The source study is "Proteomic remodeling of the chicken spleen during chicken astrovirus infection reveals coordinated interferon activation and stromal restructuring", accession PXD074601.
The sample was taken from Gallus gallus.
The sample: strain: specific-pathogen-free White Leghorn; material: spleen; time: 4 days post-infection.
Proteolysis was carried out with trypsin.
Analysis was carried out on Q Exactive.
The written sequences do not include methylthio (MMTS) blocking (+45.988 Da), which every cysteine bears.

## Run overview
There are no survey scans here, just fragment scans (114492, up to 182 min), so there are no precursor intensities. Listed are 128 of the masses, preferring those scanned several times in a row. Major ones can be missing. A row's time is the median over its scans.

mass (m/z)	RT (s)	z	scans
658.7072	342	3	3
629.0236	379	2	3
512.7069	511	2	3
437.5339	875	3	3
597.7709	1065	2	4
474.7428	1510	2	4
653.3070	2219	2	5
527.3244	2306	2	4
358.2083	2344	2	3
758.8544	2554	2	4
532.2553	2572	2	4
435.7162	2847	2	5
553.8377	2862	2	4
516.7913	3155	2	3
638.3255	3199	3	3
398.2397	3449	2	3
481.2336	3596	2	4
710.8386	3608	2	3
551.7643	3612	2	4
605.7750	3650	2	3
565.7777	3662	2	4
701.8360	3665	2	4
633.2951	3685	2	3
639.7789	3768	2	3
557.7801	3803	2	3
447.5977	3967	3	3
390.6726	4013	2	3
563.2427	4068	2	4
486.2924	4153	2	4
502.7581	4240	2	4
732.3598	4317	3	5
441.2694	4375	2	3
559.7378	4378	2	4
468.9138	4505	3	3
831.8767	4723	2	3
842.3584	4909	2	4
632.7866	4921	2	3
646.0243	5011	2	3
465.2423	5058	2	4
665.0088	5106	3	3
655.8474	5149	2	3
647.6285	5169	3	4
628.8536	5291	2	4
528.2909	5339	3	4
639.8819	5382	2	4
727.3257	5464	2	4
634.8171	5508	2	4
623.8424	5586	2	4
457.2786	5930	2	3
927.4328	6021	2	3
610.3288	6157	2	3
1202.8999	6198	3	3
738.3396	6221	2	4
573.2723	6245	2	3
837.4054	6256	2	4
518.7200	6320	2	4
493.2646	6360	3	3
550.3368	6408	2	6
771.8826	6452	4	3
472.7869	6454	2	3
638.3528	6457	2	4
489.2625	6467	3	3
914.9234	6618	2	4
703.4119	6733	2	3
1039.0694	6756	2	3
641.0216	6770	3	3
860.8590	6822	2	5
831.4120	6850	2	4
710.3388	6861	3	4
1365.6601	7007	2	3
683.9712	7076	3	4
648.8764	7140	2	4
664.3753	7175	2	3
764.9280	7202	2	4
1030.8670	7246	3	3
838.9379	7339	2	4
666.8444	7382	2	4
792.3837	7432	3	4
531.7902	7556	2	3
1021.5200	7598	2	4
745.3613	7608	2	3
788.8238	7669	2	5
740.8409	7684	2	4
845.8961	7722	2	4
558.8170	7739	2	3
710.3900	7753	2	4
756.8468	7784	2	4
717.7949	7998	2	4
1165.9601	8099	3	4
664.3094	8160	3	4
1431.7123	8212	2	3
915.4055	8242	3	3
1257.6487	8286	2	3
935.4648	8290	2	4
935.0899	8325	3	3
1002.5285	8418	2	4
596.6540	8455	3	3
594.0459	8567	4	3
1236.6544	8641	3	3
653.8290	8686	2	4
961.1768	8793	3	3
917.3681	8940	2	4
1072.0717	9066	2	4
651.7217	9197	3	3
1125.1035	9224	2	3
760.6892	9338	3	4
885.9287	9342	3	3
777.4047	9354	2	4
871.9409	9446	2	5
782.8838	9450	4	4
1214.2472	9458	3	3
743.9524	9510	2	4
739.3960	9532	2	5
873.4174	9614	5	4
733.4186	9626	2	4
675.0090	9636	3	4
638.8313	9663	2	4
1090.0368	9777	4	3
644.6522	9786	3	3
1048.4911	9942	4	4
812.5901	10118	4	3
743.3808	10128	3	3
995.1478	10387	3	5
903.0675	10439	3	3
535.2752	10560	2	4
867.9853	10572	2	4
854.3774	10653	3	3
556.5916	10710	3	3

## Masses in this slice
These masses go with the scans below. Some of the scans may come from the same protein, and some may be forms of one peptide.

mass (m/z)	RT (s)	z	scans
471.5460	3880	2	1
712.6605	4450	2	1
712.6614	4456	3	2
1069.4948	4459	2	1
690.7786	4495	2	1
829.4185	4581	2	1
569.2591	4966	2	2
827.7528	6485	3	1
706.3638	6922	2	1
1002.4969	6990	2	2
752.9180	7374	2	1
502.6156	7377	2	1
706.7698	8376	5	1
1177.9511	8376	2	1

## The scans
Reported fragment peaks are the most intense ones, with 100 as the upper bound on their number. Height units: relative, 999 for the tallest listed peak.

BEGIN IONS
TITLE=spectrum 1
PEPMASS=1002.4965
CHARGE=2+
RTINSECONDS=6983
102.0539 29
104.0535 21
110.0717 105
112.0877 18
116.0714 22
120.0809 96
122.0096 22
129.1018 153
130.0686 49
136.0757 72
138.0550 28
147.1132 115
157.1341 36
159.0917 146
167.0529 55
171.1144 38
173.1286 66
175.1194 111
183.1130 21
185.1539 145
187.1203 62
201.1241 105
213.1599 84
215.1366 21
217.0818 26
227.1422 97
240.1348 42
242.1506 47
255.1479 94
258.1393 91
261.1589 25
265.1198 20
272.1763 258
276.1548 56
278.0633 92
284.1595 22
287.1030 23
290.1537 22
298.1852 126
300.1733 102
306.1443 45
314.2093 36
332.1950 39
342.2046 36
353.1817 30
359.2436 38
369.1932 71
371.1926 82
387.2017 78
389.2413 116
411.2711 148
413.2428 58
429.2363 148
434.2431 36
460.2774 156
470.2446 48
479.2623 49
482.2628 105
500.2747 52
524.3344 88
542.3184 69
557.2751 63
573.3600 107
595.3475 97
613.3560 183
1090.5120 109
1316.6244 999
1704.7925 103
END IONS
Fragment annotation: [(175.1194, "y1 +R"), (359.2436, "y3 +LA"), (1090.5120, "y9"), (1316.6244, "y11 +PE"), (1704.7925, "y15"), (300.1733, "b2 +WI"), (387.2017, "b3 +S"), (369.1932, "b3-H2O"), (470.2446, "b4-H2O"), (557.2751, "b5-H2O"), (272.1763, "a2"), (102.0539, "Imm-E"), (112.0877, "Imm-R-NH3"), (159.0917, "Imm-W")]
Possible identities:
- WISTSIPESQWQSDLAR [0.90]

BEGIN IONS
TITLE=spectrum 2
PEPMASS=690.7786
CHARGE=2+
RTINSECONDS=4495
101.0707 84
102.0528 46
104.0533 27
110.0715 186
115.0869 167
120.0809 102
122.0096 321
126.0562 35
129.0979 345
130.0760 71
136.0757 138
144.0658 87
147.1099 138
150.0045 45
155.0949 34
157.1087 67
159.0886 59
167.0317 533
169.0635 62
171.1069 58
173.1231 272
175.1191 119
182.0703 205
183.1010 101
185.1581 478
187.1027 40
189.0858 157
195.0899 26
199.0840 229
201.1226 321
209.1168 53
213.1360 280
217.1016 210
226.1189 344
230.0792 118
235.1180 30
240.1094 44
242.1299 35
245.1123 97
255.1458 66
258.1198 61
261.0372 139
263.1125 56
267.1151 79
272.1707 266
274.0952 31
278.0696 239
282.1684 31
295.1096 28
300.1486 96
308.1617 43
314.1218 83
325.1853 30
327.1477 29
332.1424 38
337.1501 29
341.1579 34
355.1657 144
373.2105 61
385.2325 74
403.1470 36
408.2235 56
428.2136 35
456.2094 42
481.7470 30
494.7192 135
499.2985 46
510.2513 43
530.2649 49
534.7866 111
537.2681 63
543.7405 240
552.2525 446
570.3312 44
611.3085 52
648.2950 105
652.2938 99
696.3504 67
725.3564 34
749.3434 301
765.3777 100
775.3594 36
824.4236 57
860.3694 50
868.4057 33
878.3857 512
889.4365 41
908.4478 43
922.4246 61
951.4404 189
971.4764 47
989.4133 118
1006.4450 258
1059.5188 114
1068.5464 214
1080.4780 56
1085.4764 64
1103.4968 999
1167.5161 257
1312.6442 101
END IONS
Fragment annotation: [(175.1191, "y1 +R"), (272.1707, "y2 +P"), (499.2985, "y4 +NL"), (648.2950, "y5 +C"), (749.3434, "y6 +T"), (878.3857, "y7 +E"), (1006.4450, "y8 +Q"), (1103.4968, "y9 +P"), (552.2525, "y9²⁺"), (157.1087, "y1-H2O"), (255.1458, "y2-NH3"), (860.3694, "y7-H2O"), (989.4133, "y8-NH3"), (494.7192, "y8-H2O²⁺"), (1085.4764, "y9-H2O"), (543.7405, "y9-NH3²⁺"), (261.0372, "b2-NH3"), (122.0096, "a1"), (325.1853, "int. NLP"), (456.2094, "int. PQET"), (101.0707, "Imm-Q")]
Possible identities:
- CQPQETCNLPR [0.99]
Probably co-isolated: VLSEGEIDENFK (2+, m/z 690.34): y3 408.2235, y4 537.2681, y5 652.2938, y6 765.3777, y8 951.4404, y9 1080.4780, y10 1167.5161

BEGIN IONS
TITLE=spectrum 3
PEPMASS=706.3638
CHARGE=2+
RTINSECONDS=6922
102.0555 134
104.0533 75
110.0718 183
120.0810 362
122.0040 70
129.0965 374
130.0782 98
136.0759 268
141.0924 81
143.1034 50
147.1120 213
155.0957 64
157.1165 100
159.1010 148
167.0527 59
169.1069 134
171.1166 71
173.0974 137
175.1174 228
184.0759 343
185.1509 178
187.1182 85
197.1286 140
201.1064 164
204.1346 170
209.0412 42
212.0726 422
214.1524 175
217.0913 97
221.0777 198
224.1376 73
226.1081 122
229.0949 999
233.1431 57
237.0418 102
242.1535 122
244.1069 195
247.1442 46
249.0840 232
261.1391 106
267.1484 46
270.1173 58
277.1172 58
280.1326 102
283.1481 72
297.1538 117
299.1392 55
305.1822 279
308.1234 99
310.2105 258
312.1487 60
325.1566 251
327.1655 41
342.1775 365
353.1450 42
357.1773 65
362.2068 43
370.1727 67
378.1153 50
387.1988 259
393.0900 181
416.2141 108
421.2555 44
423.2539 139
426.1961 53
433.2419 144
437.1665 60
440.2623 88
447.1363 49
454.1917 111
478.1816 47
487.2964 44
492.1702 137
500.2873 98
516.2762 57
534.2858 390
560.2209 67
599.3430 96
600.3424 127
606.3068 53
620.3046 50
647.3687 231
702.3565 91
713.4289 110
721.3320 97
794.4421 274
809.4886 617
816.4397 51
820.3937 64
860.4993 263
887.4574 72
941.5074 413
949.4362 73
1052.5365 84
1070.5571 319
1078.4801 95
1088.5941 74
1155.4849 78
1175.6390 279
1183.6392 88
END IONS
Fragment annotation: [(147.1120, "y1 +K"), (204.1346, "y2 +G"), (305.1822, "y3 +T"), (433.2419, "y4 +Q"), (534.2858, "y5 +T"), (647.3687, "y6 +L"), (794.4421, "y7 +F"), (941.5074, "y8 +F"), (1070.5571, "y9 +E"), (1183.6392, "y10 +L"), (229.0949, "b2 +NN"), (342.1775, "b3 +L"), (416.2141, "y4-NH3"), (516.2762, "y5-H2O"), (1052.5365, "y9-H2O"), (325.1566, "b3-NH3"), (454.1917, "b4-NH3"), (357.1773, "int. NLE"), (362.2068, "int. FLT"), (102.0555, "Imm-E"), (120.0810, "Imm-F")]
Possible identities:
- NNLEFFLTQTGK [0.99]

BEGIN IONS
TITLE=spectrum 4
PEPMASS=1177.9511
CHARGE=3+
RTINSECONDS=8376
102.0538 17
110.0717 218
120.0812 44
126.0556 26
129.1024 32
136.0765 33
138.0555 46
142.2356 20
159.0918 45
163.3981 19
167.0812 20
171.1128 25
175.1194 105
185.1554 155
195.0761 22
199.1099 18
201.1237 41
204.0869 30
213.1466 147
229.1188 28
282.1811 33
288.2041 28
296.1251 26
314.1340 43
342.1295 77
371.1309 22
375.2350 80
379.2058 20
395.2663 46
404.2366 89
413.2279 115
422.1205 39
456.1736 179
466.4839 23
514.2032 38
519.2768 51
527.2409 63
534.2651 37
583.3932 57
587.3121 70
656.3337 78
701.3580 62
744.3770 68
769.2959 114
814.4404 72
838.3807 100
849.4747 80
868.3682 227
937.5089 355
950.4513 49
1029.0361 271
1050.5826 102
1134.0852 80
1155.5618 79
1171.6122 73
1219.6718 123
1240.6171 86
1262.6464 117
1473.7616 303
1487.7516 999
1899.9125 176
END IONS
Fragment annotation: [(519.2768, "y5"), (656.3337, "y6 +H"), (937.5089, "y9 +PAL"), (1050.5826, "y10 +I"), (1473.7616, "y14"), (849.4747, "b8"), (1219.6718, "b11 +LWA"), (1029.0361, "b18²⁺"), (1240.6171, "b22²⁺"), (129.1024, "y1-H2O"), (395.2663, "b4-H2O"), (1171.6122, "prec-NH3³⁺"), (282.1811, "int. IPA"), (514.2032, "int. HFND"), (534.2651, "int. PALHD"), (102.0538, "Imm-E"), (110.0717, "Imm-H"), (120.0812, "Imm-F"), (159.0918, "Imm-W")]
Possible identities:
- VILSLEHGLWAPNLHFNDPNPDIPALHDGSLK picked at isotope +2 [0.60]
- other [0.40]

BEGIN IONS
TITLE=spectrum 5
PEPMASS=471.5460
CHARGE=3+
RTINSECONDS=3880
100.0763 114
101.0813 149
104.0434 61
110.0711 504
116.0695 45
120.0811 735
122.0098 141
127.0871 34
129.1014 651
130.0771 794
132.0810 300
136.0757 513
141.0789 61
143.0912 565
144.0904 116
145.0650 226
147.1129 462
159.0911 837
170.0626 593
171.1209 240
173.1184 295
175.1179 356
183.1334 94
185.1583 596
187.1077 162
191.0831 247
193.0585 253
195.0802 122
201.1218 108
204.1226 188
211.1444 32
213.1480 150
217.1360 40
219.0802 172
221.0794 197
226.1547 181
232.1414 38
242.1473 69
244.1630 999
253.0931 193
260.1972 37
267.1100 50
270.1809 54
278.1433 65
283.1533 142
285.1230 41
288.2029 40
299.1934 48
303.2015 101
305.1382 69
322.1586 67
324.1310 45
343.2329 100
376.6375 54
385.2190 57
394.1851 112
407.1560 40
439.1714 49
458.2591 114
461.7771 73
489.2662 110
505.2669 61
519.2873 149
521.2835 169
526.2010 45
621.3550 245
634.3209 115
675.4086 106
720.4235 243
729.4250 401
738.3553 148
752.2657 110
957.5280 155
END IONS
Fragment annotation: [(147.1129, "y1 +K"), (244.1630, "y2 +P"), (343.2329, "y3 +V"), (458.2591, "y4 +D"), (439.1714, "b3 +WDH"), (526.2010, "b4 +S"), (129.1014, "y1-H2O"), (226.1547, "y2-H2O"), (752.2657, "b6-NH3"), (376.6375, "b6-NH3²⁺"), (110.0711, "Imm-H"), (159.0911, "Imm-W")]
Possible identities:
- WDHSQDWDVPK [0.90]

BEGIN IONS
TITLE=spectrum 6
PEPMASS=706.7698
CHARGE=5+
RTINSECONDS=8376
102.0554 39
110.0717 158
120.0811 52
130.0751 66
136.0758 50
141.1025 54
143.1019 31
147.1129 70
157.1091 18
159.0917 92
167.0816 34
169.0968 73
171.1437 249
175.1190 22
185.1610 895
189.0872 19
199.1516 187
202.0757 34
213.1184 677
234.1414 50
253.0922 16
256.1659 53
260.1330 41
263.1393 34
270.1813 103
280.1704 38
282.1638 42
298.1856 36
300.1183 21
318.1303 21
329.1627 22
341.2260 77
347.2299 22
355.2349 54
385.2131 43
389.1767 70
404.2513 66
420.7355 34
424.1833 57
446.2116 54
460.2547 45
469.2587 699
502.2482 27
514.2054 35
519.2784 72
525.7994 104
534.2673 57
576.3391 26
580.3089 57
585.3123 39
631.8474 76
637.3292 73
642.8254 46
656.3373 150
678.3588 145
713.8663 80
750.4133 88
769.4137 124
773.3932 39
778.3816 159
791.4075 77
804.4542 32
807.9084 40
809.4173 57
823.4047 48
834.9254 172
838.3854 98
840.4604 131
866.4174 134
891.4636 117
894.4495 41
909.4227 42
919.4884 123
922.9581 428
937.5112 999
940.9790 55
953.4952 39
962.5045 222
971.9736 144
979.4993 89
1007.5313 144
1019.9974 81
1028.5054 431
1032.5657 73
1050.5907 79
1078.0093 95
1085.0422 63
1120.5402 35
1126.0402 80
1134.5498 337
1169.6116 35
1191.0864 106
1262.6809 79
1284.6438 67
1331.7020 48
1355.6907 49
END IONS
Fragment annotation: [(147.1129, "y1 +K"), (347.2299, "y3 +SL"), (404.2513, "y4 +G"), (519.2784, "y5 +D"), (656.3373, "y6 +H"), (769.4137, "y7 +L"), (385.2131, "y7²⁺"), (840.4604, "y8 +A"), (420.7355, "y8²⁺"), (937.5112, "y9 +P"), (469.2587, "y9²⁺"), (1050.5907, "y10 +I"), (525.7994, "y10²⁺"), (1262.6809, "y12 +PD"), (631.8474, "y12²⁺"), (1284.6438, "y23²⁺"), (894.4495, "y24³⁺ +L"), (502.2482, "y5-NH3"), (919.4884, "y9-H2O"), (460.2547, "y9-H2O²⁺"), (1032.5657, "y10-H2O"), (962.5045, "b17-H2O²⁺"), (424.1833, "int. DPNP"), (514.2054, "int. HFND"), (534.2673, "int. PALHD"), (102.0554, "Imm-E"), (110.0717, "Imm-H"), (120.0811, "Imm-F"), (159.0917, "Imm-W")]
Possible identities:
- VILSLEHGLWAPNLHFNDPNPDIPALHDGSLK [0.90]

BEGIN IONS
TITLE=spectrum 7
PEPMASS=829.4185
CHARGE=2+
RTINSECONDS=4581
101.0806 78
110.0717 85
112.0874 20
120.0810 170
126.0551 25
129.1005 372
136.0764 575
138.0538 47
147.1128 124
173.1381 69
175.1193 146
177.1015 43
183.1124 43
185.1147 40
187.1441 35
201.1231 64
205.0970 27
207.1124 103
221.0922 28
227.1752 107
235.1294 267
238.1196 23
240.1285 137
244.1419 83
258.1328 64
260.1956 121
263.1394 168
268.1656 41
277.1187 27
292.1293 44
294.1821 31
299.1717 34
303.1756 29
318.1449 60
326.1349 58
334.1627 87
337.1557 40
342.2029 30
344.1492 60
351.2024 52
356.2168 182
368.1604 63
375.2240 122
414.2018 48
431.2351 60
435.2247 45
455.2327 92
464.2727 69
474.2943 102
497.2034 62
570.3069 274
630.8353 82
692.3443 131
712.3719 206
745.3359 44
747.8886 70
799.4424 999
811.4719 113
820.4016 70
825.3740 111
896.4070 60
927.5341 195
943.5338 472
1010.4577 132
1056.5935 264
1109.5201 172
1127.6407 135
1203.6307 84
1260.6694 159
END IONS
Fragment annotation: [(147.1128, "y1 +K"), (294.1821, "y2 +F"), (351.2024, "y3 +G"), (825.3740, "y8"), (896.4070, "y9 +A"), (1010.4577, "y10 +N"), (1109.5201, "y11 +V"), (263.1394, "b2 +VY"), (435.2247, "b4 +AT"), (820.4016, "prec-NH3²⁺"), (120.0810, "Imm-F"), (136.0764, "Imm-Y")]
Possible identities:
- VYATIVNAGSNTDGFK picked at isotope +1 [0.95]

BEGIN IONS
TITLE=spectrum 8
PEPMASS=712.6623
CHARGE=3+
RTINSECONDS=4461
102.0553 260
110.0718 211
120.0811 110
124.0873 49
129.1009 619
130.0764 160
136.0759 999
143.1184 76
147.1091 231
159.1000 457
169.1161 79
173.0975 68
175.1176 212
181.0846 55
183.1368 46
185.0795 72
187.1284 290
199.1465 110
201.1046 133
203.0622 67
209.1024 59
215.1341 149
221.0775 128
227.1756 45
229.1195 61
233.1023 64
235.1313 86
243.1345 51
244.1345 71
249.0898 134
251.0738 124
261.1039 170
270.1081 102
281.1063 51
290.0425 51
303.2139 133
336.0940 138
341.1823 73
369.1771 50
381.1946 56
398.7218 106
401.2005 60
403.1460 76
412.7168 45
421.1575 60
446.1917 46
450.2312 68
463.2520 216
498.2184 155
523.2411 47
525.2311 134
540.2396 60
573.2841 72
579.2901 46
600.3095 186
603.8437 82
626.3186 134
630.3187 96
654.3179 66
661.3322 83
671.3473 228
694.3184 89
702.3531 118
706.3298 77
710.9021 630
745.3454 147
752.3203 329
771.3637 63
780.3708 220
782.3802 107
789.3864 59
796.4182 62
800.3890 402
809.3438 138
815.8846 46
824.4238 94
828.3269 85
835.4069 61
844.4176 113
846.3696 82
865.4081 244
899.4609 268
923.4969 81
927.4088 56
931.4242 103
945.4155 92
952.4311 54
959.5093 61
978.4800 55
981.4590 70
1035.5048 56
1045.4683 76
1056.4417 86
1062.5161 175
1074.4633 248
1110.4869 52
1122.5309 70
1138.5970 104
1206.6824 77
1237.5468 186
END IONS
Fragment annotation: [(463.2520, "y5"), (600.3095, "y6 +H"), (671.3473, "y7 +A"), (800.3890, "y8 +E"), (899.4609, "y9 +V"), (450.2312, "y9²⁺"), (1062.5161, "y10 +Y"), (780.3708, "y15²⁺"), (844.4176, "y16²⁺ +K"), (945.4155, "b9"), (1074.4633, "b10 +E"), (129.1009, "y1-H2O"), (654.3179, "y7-NH3"), (782.3802, "y8-H2O"), (771.3637, "y15-H2O²⁺"), (835.4069, "y16-H2O²⁺"), (927.4088, "b9-H2O"), (1056.4417, "b10-H2O"), (102.0553, "a1"), (270.1081, "int. PGD"), (369.1771, "int. PGDV"), (498.2184, "int. PGDVE"), (110.0718, "Imm-H"), (136.0759, "Imm-Y")]
Possible identities:
- ECGIKPGDVEYVEAHGTGTK [0.90]
Probably co-isolated: SVDSGILPDDSYR (2+, m/z 712.34): y1 175.1176, b5 446.1917, y4 540.2396, y6 752.3203, y7 865.4081, y9 1035.5048

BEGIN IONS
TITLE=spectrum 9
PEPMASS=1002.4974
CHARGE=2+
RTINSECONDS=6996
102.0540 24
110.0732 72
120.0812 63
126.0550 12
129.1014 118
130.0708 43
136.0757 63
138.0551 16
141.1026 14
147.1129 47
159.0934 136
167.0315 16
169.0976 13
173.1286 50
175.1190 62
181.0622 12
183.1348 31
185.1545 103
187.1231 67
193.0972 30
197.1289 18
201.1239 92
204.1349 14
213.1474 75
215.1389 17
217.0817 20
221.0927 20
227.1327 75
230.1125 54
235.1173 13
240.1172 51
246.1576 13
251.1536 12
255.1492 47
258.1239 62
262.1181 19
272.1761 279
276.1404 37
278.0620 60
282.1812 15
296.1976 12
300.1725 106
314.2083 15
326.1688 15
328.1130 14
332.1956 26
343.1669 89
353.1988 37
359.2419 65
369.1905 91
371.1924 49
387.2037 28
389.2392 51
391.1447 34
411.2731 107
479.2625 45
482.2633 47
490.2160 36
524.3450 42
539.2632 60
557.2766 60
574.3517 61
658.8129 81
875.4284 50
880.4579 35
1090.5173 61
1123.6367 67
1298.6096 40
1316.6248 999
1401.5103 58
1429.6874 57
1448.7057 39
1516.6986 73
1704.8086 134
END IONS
Same precursor as scan 1 and at about the same time. Recurring here: that scan's b2, b3, y1, y3, y9, y11 and y15.
Fragment annotation: [(175.1190, "y1 +R"), (246.1576, "y2 +A"), (359.2419, "y3 +L"), (875.4284, "y7"), (1090.5173, "y9 +SQ"), (1316.6248, "y11 +PE"), (658.8129, "y11²⁺"), (1429.6874, "y12 +I"), (1704.8086, "y15 +STS"), (300.1725, "b2 +WI"), (387.2037, "b3 +S"), (369.1905, "b3-H2O"), (557.2766, "b5-H2O"), (1298.6096, "b11-NH3"), (272.1761, "a2"), (173.1286, "int. IS-CO"), (201.1239, "int. IS"), (217.0817, "int. ES"), (102.0540, "Imm-E"), (159.0934, "Imm-W")]
Possible identities:
- WISTSIPESQWQSDLAR [0.99]

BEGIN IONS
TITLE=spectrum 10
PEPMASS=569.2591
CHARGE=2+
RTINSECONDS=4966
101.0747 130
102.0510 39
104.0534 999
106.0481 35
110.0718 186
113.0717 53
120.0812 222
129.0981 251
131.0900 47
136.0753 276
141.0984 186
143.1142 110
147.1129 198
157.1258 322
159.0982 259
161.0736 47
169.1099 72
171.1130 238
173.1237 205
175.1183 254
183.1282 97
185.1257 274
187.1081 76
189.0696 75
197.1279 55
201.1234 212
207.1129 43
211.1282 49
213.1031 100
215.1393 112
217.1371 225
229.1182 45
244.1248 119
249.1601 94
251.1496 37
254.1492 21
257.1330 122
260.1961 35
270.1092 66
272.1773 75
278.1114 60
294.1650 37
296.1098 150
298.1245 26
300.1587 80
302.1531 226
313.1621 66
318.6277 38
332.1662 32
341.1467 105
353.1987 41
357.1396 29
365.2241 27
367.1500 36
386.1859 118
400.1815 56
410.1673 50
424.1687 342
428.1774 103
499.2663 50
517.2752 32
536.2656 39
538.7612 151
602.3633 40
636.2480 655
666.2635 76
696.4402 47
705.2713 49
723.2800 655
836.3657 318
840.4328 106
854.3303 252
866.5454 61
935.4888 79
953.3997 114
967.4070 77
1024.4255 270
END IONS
Fragment annotation: [(147.1129, "y1 +K"), (296.1098, "y2 +C"), (367.1500, "y3 +A"), (424.1687, "y4 +G"), (636.2480, "y6 +PD"), (318.6277, "y6²⁺"), (723.2800, "y7 +S"), (836.3657, "y8 +L"), (967.4070, "y9 +M"), (1024.4255, "y10 +G"), (171.1130, "b2 +LG"), (302.1531, "b3 +M"), (705.2713, "y7-H2O"), (270.1092, "int. PDG"), (332.1662, "int. MLS"), (341.1467, "int. PDGA"), (357.1396, "int. SPDG"), (104.0534, "Imm-M")]
Possible identities:
- LGMLSPDGACK [0.99]

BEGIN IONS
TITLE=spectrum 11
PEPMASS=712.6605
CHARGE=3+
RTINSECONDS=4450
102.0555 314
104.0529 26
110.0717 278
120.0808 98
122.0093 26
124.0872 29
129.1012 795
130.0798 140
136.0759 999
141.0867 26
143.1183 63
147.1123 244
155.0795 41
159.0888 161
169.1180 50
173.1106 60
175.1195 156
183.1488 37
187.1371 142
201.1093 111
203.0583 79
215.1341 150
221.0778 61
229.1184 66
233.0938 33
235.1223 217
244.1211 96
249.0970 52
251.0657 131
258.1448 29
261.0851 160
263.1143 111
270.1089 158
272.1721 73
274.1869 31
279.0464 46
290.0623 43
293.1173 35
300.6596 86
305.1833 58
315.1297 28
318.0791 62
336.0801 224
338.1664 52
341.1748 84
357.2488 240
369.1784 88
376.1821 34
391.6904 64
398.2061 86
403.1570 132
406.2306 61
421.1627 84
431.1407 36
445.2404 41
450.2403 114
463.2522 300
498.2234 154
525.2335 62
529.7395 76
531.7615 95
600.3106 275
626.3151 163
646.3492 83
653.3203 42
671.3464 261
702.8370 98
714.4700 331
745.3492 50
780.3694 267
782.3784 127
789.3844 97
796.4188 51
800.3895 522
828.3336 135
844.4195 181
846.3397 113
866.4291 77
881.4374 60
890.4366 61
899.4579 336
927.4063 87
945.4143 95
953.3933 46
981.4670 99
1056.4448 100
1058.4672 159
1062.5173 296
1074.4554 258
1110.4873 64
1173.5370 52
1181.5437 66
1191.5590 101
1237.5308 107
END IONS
The same precursor as scan 8 and at about the same time. Shared peaks include that scan's y6, y7, y8, y9, y9²⁺, y10, y15²⁺ and y16²⁺.
Fragment annotation: [(147.1123, "y1 +K"), (305.1833, "y3 +GT"), (406.2306, "y4 +T"), (463.2522, "y5 +G"), (600.3106, "y6 +H"), (300.6596, "y6²⁺"), (671.3464, "y7 +A"), (800.3895, "y8 +E"), (899.4579, "y9 +V"), (450.2403, "y9²⁺"), (1062.5173, "y10 +Y"), (531.7615, "y10²⁺"), (1191.5590, "y11 +E"), (780.3694, "y15²⁺"), (844.4195, "y16²⁺ +K"), (279.0464, "b2 +EC"), (846.3397, "b8"), (945.4143, "b9 +V"), (1074.4554, "b10 +E"), (1237.5308, "b11 +Y"), (129.1012, "y1-H2O"), (445.2404, "y5-H2O"), (782.3784, "y8-H2O"), (391.6904, "y8-H2O²⁺"), (881.4374, "y9-H2O"), (1173.5370, "y11-H2O"), (431.1407, "b4-H2O"), (828.3336, "b8-H2O"), (927.4063, "b9-H2O"), (1056.4448, "b10-H2O"), (102.0555, "a1"), (155.0795, "int. PG"), (229.1184, "int. VE"), (270.1089, "int. PGD"), (369.1784, "int. PGDV"), (398.2061, "int. KPGD"), (110.0717, "Imm-H"), (136.0759, "Imm-Y")]
Possible identities:
- ECGIKPGDVEYVEAHGTGTK [0.99]

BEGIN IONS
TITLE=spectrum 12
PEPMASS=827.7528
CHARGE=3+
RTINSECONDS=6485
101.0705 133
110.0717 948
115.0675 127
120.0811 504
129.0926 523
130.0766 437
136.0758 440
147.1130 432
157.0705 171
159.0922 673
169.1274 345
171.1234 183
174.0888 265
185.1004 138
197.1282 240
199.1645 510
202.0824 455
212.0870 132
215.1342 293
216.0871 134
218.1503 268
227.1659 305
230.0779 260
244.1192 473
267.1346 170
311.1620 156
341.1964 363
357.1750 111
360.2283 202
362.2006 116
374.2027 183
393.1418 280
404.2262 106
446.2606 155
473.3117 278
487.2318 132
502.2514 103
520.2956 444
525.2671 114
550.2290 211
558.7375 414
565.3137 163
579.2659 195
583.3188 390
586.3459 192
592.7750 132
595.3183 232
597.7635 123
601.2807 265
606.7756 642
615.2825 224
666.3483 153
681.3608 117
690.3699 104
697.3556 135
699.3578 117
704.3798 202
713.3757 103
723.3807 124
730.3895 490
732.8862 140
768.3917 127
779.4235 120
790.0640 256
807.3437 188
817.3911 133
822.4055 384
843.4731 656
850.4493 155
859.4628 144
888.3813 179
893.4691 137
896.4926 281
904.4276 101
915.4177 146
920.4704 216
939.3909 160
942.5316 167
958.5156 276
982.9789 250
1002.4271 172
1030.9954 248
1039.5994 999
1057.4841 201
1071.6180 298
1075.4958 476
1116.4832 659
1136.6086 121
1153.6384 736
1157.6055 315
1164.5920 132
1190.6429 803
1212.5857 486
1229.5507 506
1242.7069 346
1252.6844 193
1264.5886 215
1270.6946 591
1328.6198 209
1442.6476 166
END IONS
Fragment annotation: [(147.1130, "y1 +K"), (446.2606, "y4 +EGL"), (583.3188, "y5 +H"), (730.3895, "y6 +F"), (843.4731, "y7 +L"), (942.5316, "y8 +V"), (1039.5994, "y9 +P"), (520.2956, "y9²⁺"), (1153.6384, "y10 +N"), (1252.6844, "y11 +V"), (202.0824, "b2 +NS"), (888.3813, "b8"), (1002.4271, "b9 +N"), (1116.4832, "b10 +N"), (558.7375, "b10²⁺"), (1229.5507, "b11 +L"), (615.2825, "b11²⁺"), (1328.6198, "b12 +V"), (1442.6476, "b13 +N"), (565.3137, "y5-H2O"), (1136.6086, "y10-NH3"), (550.2290, "b10-NH3²⁺"), (606.7756, "b11-NH3²⁺"), (174.0888, "a2"), (360.2283, "int. VLF"), (723.3807, "int. PVLFHE"), (110.0717, "Imm-H"), (120.0811, "Imm-F"), (136.0758, "Imm-Y")]
Possible identities:
- NSSAEYHVNNLVNPVLFHEGLK [0.99]

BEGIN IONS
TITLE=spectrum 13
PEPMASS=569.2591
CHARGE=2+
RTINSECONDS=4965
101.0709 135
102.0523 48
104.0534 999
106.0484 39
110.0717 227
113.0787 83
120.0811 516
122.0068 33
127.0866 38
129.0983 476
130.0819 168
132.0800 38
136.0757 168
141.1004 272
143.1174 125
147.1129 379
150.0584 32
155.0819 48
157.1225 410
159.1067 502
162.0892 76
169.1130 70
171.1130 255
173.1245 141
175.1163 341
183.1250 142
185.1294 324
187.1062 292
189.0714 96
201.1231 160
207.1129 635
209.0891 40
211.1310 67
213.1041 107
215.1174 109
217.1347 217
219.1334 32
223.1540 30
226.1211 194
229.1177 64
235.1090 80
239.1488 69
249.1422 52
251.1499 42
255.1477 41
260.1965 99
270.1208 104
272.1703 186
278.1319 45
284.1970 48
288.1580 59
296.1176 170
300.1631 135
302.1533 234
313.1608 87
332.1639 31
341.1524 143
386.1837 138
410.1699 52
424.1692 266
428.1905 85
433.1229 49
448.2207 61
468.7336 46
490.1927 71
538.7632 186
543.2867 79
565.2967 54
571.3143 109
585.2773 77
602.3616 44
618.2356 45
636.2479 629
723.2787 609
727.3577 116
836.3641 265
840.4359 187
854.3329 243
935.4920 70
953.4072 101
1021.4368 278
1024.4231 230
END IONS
Same precursor as scan 10 and at about the same time. Shared peaks include that scan's b2, b3, y1, y4, y6, y7, y8 and y10.
Fragment annotation: [(147.1129, "y1 +K"), (424.1692, "y4 +GAC"), (636.2479, "y6 +PD"), (723.2787, "y7 +S"), (836.3641, "y8 +L"), (1024.4231, "y10 +GM"), (171.1130, "b2 +LG"), (302.1533, "b3 +M"), (618.2356, "y6-H2O"), (410.1699, "y8-NH3²⁺"), (143.1174, "a2"), (332.1639, "int. MLS"), (104.0534, "Imm-M")]
Possible identities:
- LGMLSPDGACK [0.99]

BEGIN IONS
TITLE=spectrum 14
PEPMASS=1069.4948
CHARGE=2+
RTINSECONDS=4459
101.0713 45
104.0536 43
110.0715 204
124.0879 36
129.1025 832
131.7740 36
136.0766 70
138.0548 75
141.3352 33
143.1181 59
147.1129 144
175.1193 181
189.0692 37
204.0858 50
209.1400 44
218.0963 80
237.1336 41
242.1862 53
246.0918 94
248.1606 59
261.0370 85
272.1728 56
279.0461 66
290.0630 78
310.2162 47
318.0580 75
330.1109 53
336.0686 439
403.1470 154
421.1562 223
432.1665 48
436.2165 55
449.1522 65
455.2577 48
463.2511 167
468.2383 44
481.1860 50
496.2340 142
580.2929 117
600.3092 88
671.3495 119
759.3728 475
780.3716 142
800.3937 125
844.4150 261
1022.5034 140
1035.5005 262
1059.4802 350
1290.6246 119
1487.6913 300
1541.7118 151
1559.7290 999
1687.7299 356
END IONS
Fragment annotation: [(147.1129, "y1 +K"), (248.1606, "y2 +T"), (463.2511, "y5 +GTG"), (600.3092, "y6 +H"), (671.3495, "y7 +A"), (800.3937, "y8 +E"), (1290.6246, "y12"), (1559.7290, "y15 +PGD"), (780.3716, "y15²⁺"), (844.4150, "y16²⁺ +K"), (279.0461, "b2 +EC"), (336.0686, "b3 +G"), (449.1522, "b4 +I"), (129.1025, "y1-H2O"), (1541.7118, "y15-H2O"), (261.0370, "b2-H2O"), (318.0580, "b3-H2O"), (421.1562, "a4"), (1059.4802, "prec-H2O²⁺"), (242.1862, "int. IK"), (110.0715, "Imm-H"), (136.0766, "Imm-Y")]
Possible identities:
- ECGIKPGDVEYVEAHGTGTK picked at isotope +2 [0.99]

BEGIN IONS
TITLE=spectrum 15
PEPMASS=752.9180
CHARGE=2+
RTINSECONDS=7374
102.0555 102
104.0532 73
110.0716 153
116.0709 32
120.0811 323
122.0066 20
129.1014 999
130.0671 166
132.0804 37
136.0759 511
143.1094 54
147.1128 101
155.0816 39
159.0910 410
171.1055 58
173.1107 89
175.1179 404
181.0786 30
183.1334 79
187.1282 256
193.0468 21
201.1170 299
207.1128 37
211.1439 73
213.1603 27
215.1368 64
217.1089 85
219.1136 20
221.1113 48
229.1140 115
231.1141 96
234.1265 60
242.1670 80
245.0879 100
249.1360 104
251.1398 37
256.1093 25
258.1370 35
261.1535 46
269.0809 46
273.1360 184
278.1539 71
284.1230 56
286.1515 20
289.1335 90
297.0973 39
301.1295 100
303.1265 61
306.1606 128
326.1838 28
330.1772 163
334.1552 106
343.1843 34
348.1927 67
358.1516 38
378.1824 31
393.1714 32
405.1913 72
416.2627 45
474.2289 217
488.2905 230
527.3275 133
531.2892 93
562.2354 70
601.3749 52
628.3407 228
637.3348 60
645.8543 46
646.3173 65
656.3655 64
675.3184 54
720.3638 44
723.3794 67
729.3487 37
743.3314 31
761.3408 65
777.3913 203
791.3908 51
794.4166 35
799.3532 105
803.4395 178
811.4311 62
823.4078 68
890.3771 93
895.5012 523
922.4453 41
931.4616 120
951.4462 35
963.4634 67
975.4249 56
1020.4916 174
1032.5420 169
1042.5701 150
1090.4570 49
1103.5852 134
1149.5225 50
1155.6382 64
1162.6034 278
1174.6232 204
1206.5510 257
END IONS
Fragment annotation: [(147.1128, "y1 +K"), (278.1539, "y2 +M"), (488.2905, "y4 +PL"), (601.3749, "y5 +L"), (1162.6034, "y10"), (645.8543, "y11²⁺ +K"), (215.1368, "b2 +TL"), (129.1014, "y1-H2O"), (637.3348, "y11-NH3²⁺"), (104.0532, "Imm-M")]
Possible identities:
- TLKPTCTILPLMK [0.70]
- other [0.30]
Probably co-isolated: NWGEGWGFVPSDR (2+, m/z 753.84): y1 175.1179, b2 301.1295, b3 358.1516, y4 474.2289, y6 720.3638, y7 777.3913, y8 963.4634, y9 1020.4916, y11 1206.5510

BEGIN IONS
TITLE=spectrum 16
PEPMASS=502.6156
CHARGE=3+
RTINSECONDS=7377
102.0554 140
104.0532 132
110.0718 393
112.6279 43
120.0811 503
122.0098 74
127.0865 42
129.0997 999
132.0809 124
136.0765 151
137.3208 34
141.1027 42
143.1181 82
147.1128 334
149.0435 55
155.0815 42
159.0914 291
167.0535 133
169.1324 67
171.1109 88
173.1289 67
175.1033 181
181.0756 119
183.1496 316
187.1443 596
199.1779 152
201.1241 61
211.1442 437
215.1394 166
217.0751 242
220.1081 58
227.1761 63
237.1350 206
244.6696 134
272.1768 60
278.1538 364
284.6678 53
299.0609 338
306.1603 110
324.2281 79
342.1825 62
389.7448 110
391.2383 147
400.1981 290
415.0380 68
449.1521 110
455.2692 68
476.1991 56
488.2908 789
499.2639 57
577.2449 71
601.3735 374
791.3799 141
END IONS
Fragment annotation: [(147.1128, "y1 +K"), (278.1538, "y2 +M"), (391.2383, "y3 +L"), (488.2908, "y4 +P"), (601.3735, "y5 +L"), (215.1394, "b2 +TL"), (791.3799, "b7"), (187.1443, "a2"), (324.2281, "int. ILP"), (342.1825, "int. PLM"), (449.1521, "int. PTCT"), (455.2692, "int. LPLM"), (476.1991, "int. KPTC"), (104.0532, "Imm-M")]
Possible identities:
- TLKPTCTILPLMK picked at isotope +1 [0.99]

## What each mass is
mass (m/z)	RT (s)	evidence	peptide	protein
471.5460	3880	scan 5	WDHSQDWDVPK	FASN
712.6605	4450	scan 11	ECGIKPGDVEYVEAHGTGTK	FASN
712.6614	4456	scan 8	ECGIKPGDVEYVEAHGTGTK	FASN
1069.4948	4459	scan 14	ECGIKPGDVEYVEAHGTGTK picked at isotope +2	FASN
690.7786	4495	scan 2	CQPQETCNLPR	FASN
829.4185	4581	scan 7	VYATIVNAGSNTDGFK picked at isotope +1	FASN
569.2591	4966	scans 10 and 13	LGMLSPDGACK	FASN
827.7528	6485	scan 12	NSSAEYHVNNLVNPVLFHEGLK	FASN
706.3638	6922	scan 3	NNLEFFLTQTGK	FASN
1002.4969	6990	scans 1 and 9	WISTSIPESQWQSDLAR	FASN
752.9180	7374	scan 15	TLKPTCTILPLMK (uncertain)	FASN, if the peptide is right
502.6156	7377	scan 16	TLKPTCTILPLMK picked at isotope +1	FASN
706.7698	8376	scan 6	VILSLEHGLWAPNLHFNDPNPDIPALHDGSLK	FASN
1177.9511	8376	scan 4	VILSLEHGLWAPNLHFNDPNPDIPALHDGSLK picked at isotope +2 (uncertain)	FASN, if the peptide is right

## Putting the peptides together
- Scans 1, 2, 3, 5, 6, 7, 8, 9, 10, 11, 12, 13, 14 and 16: 10 peptides of Fatty acid synthase (FASN, P12276). These scans cover residues 203-213, 242-257, 279-298, 344-375, 411-421, 711-749, 773-785, 790-801 and 835-845 of its 2512 residues. Scans 4 and 15 may belong here too.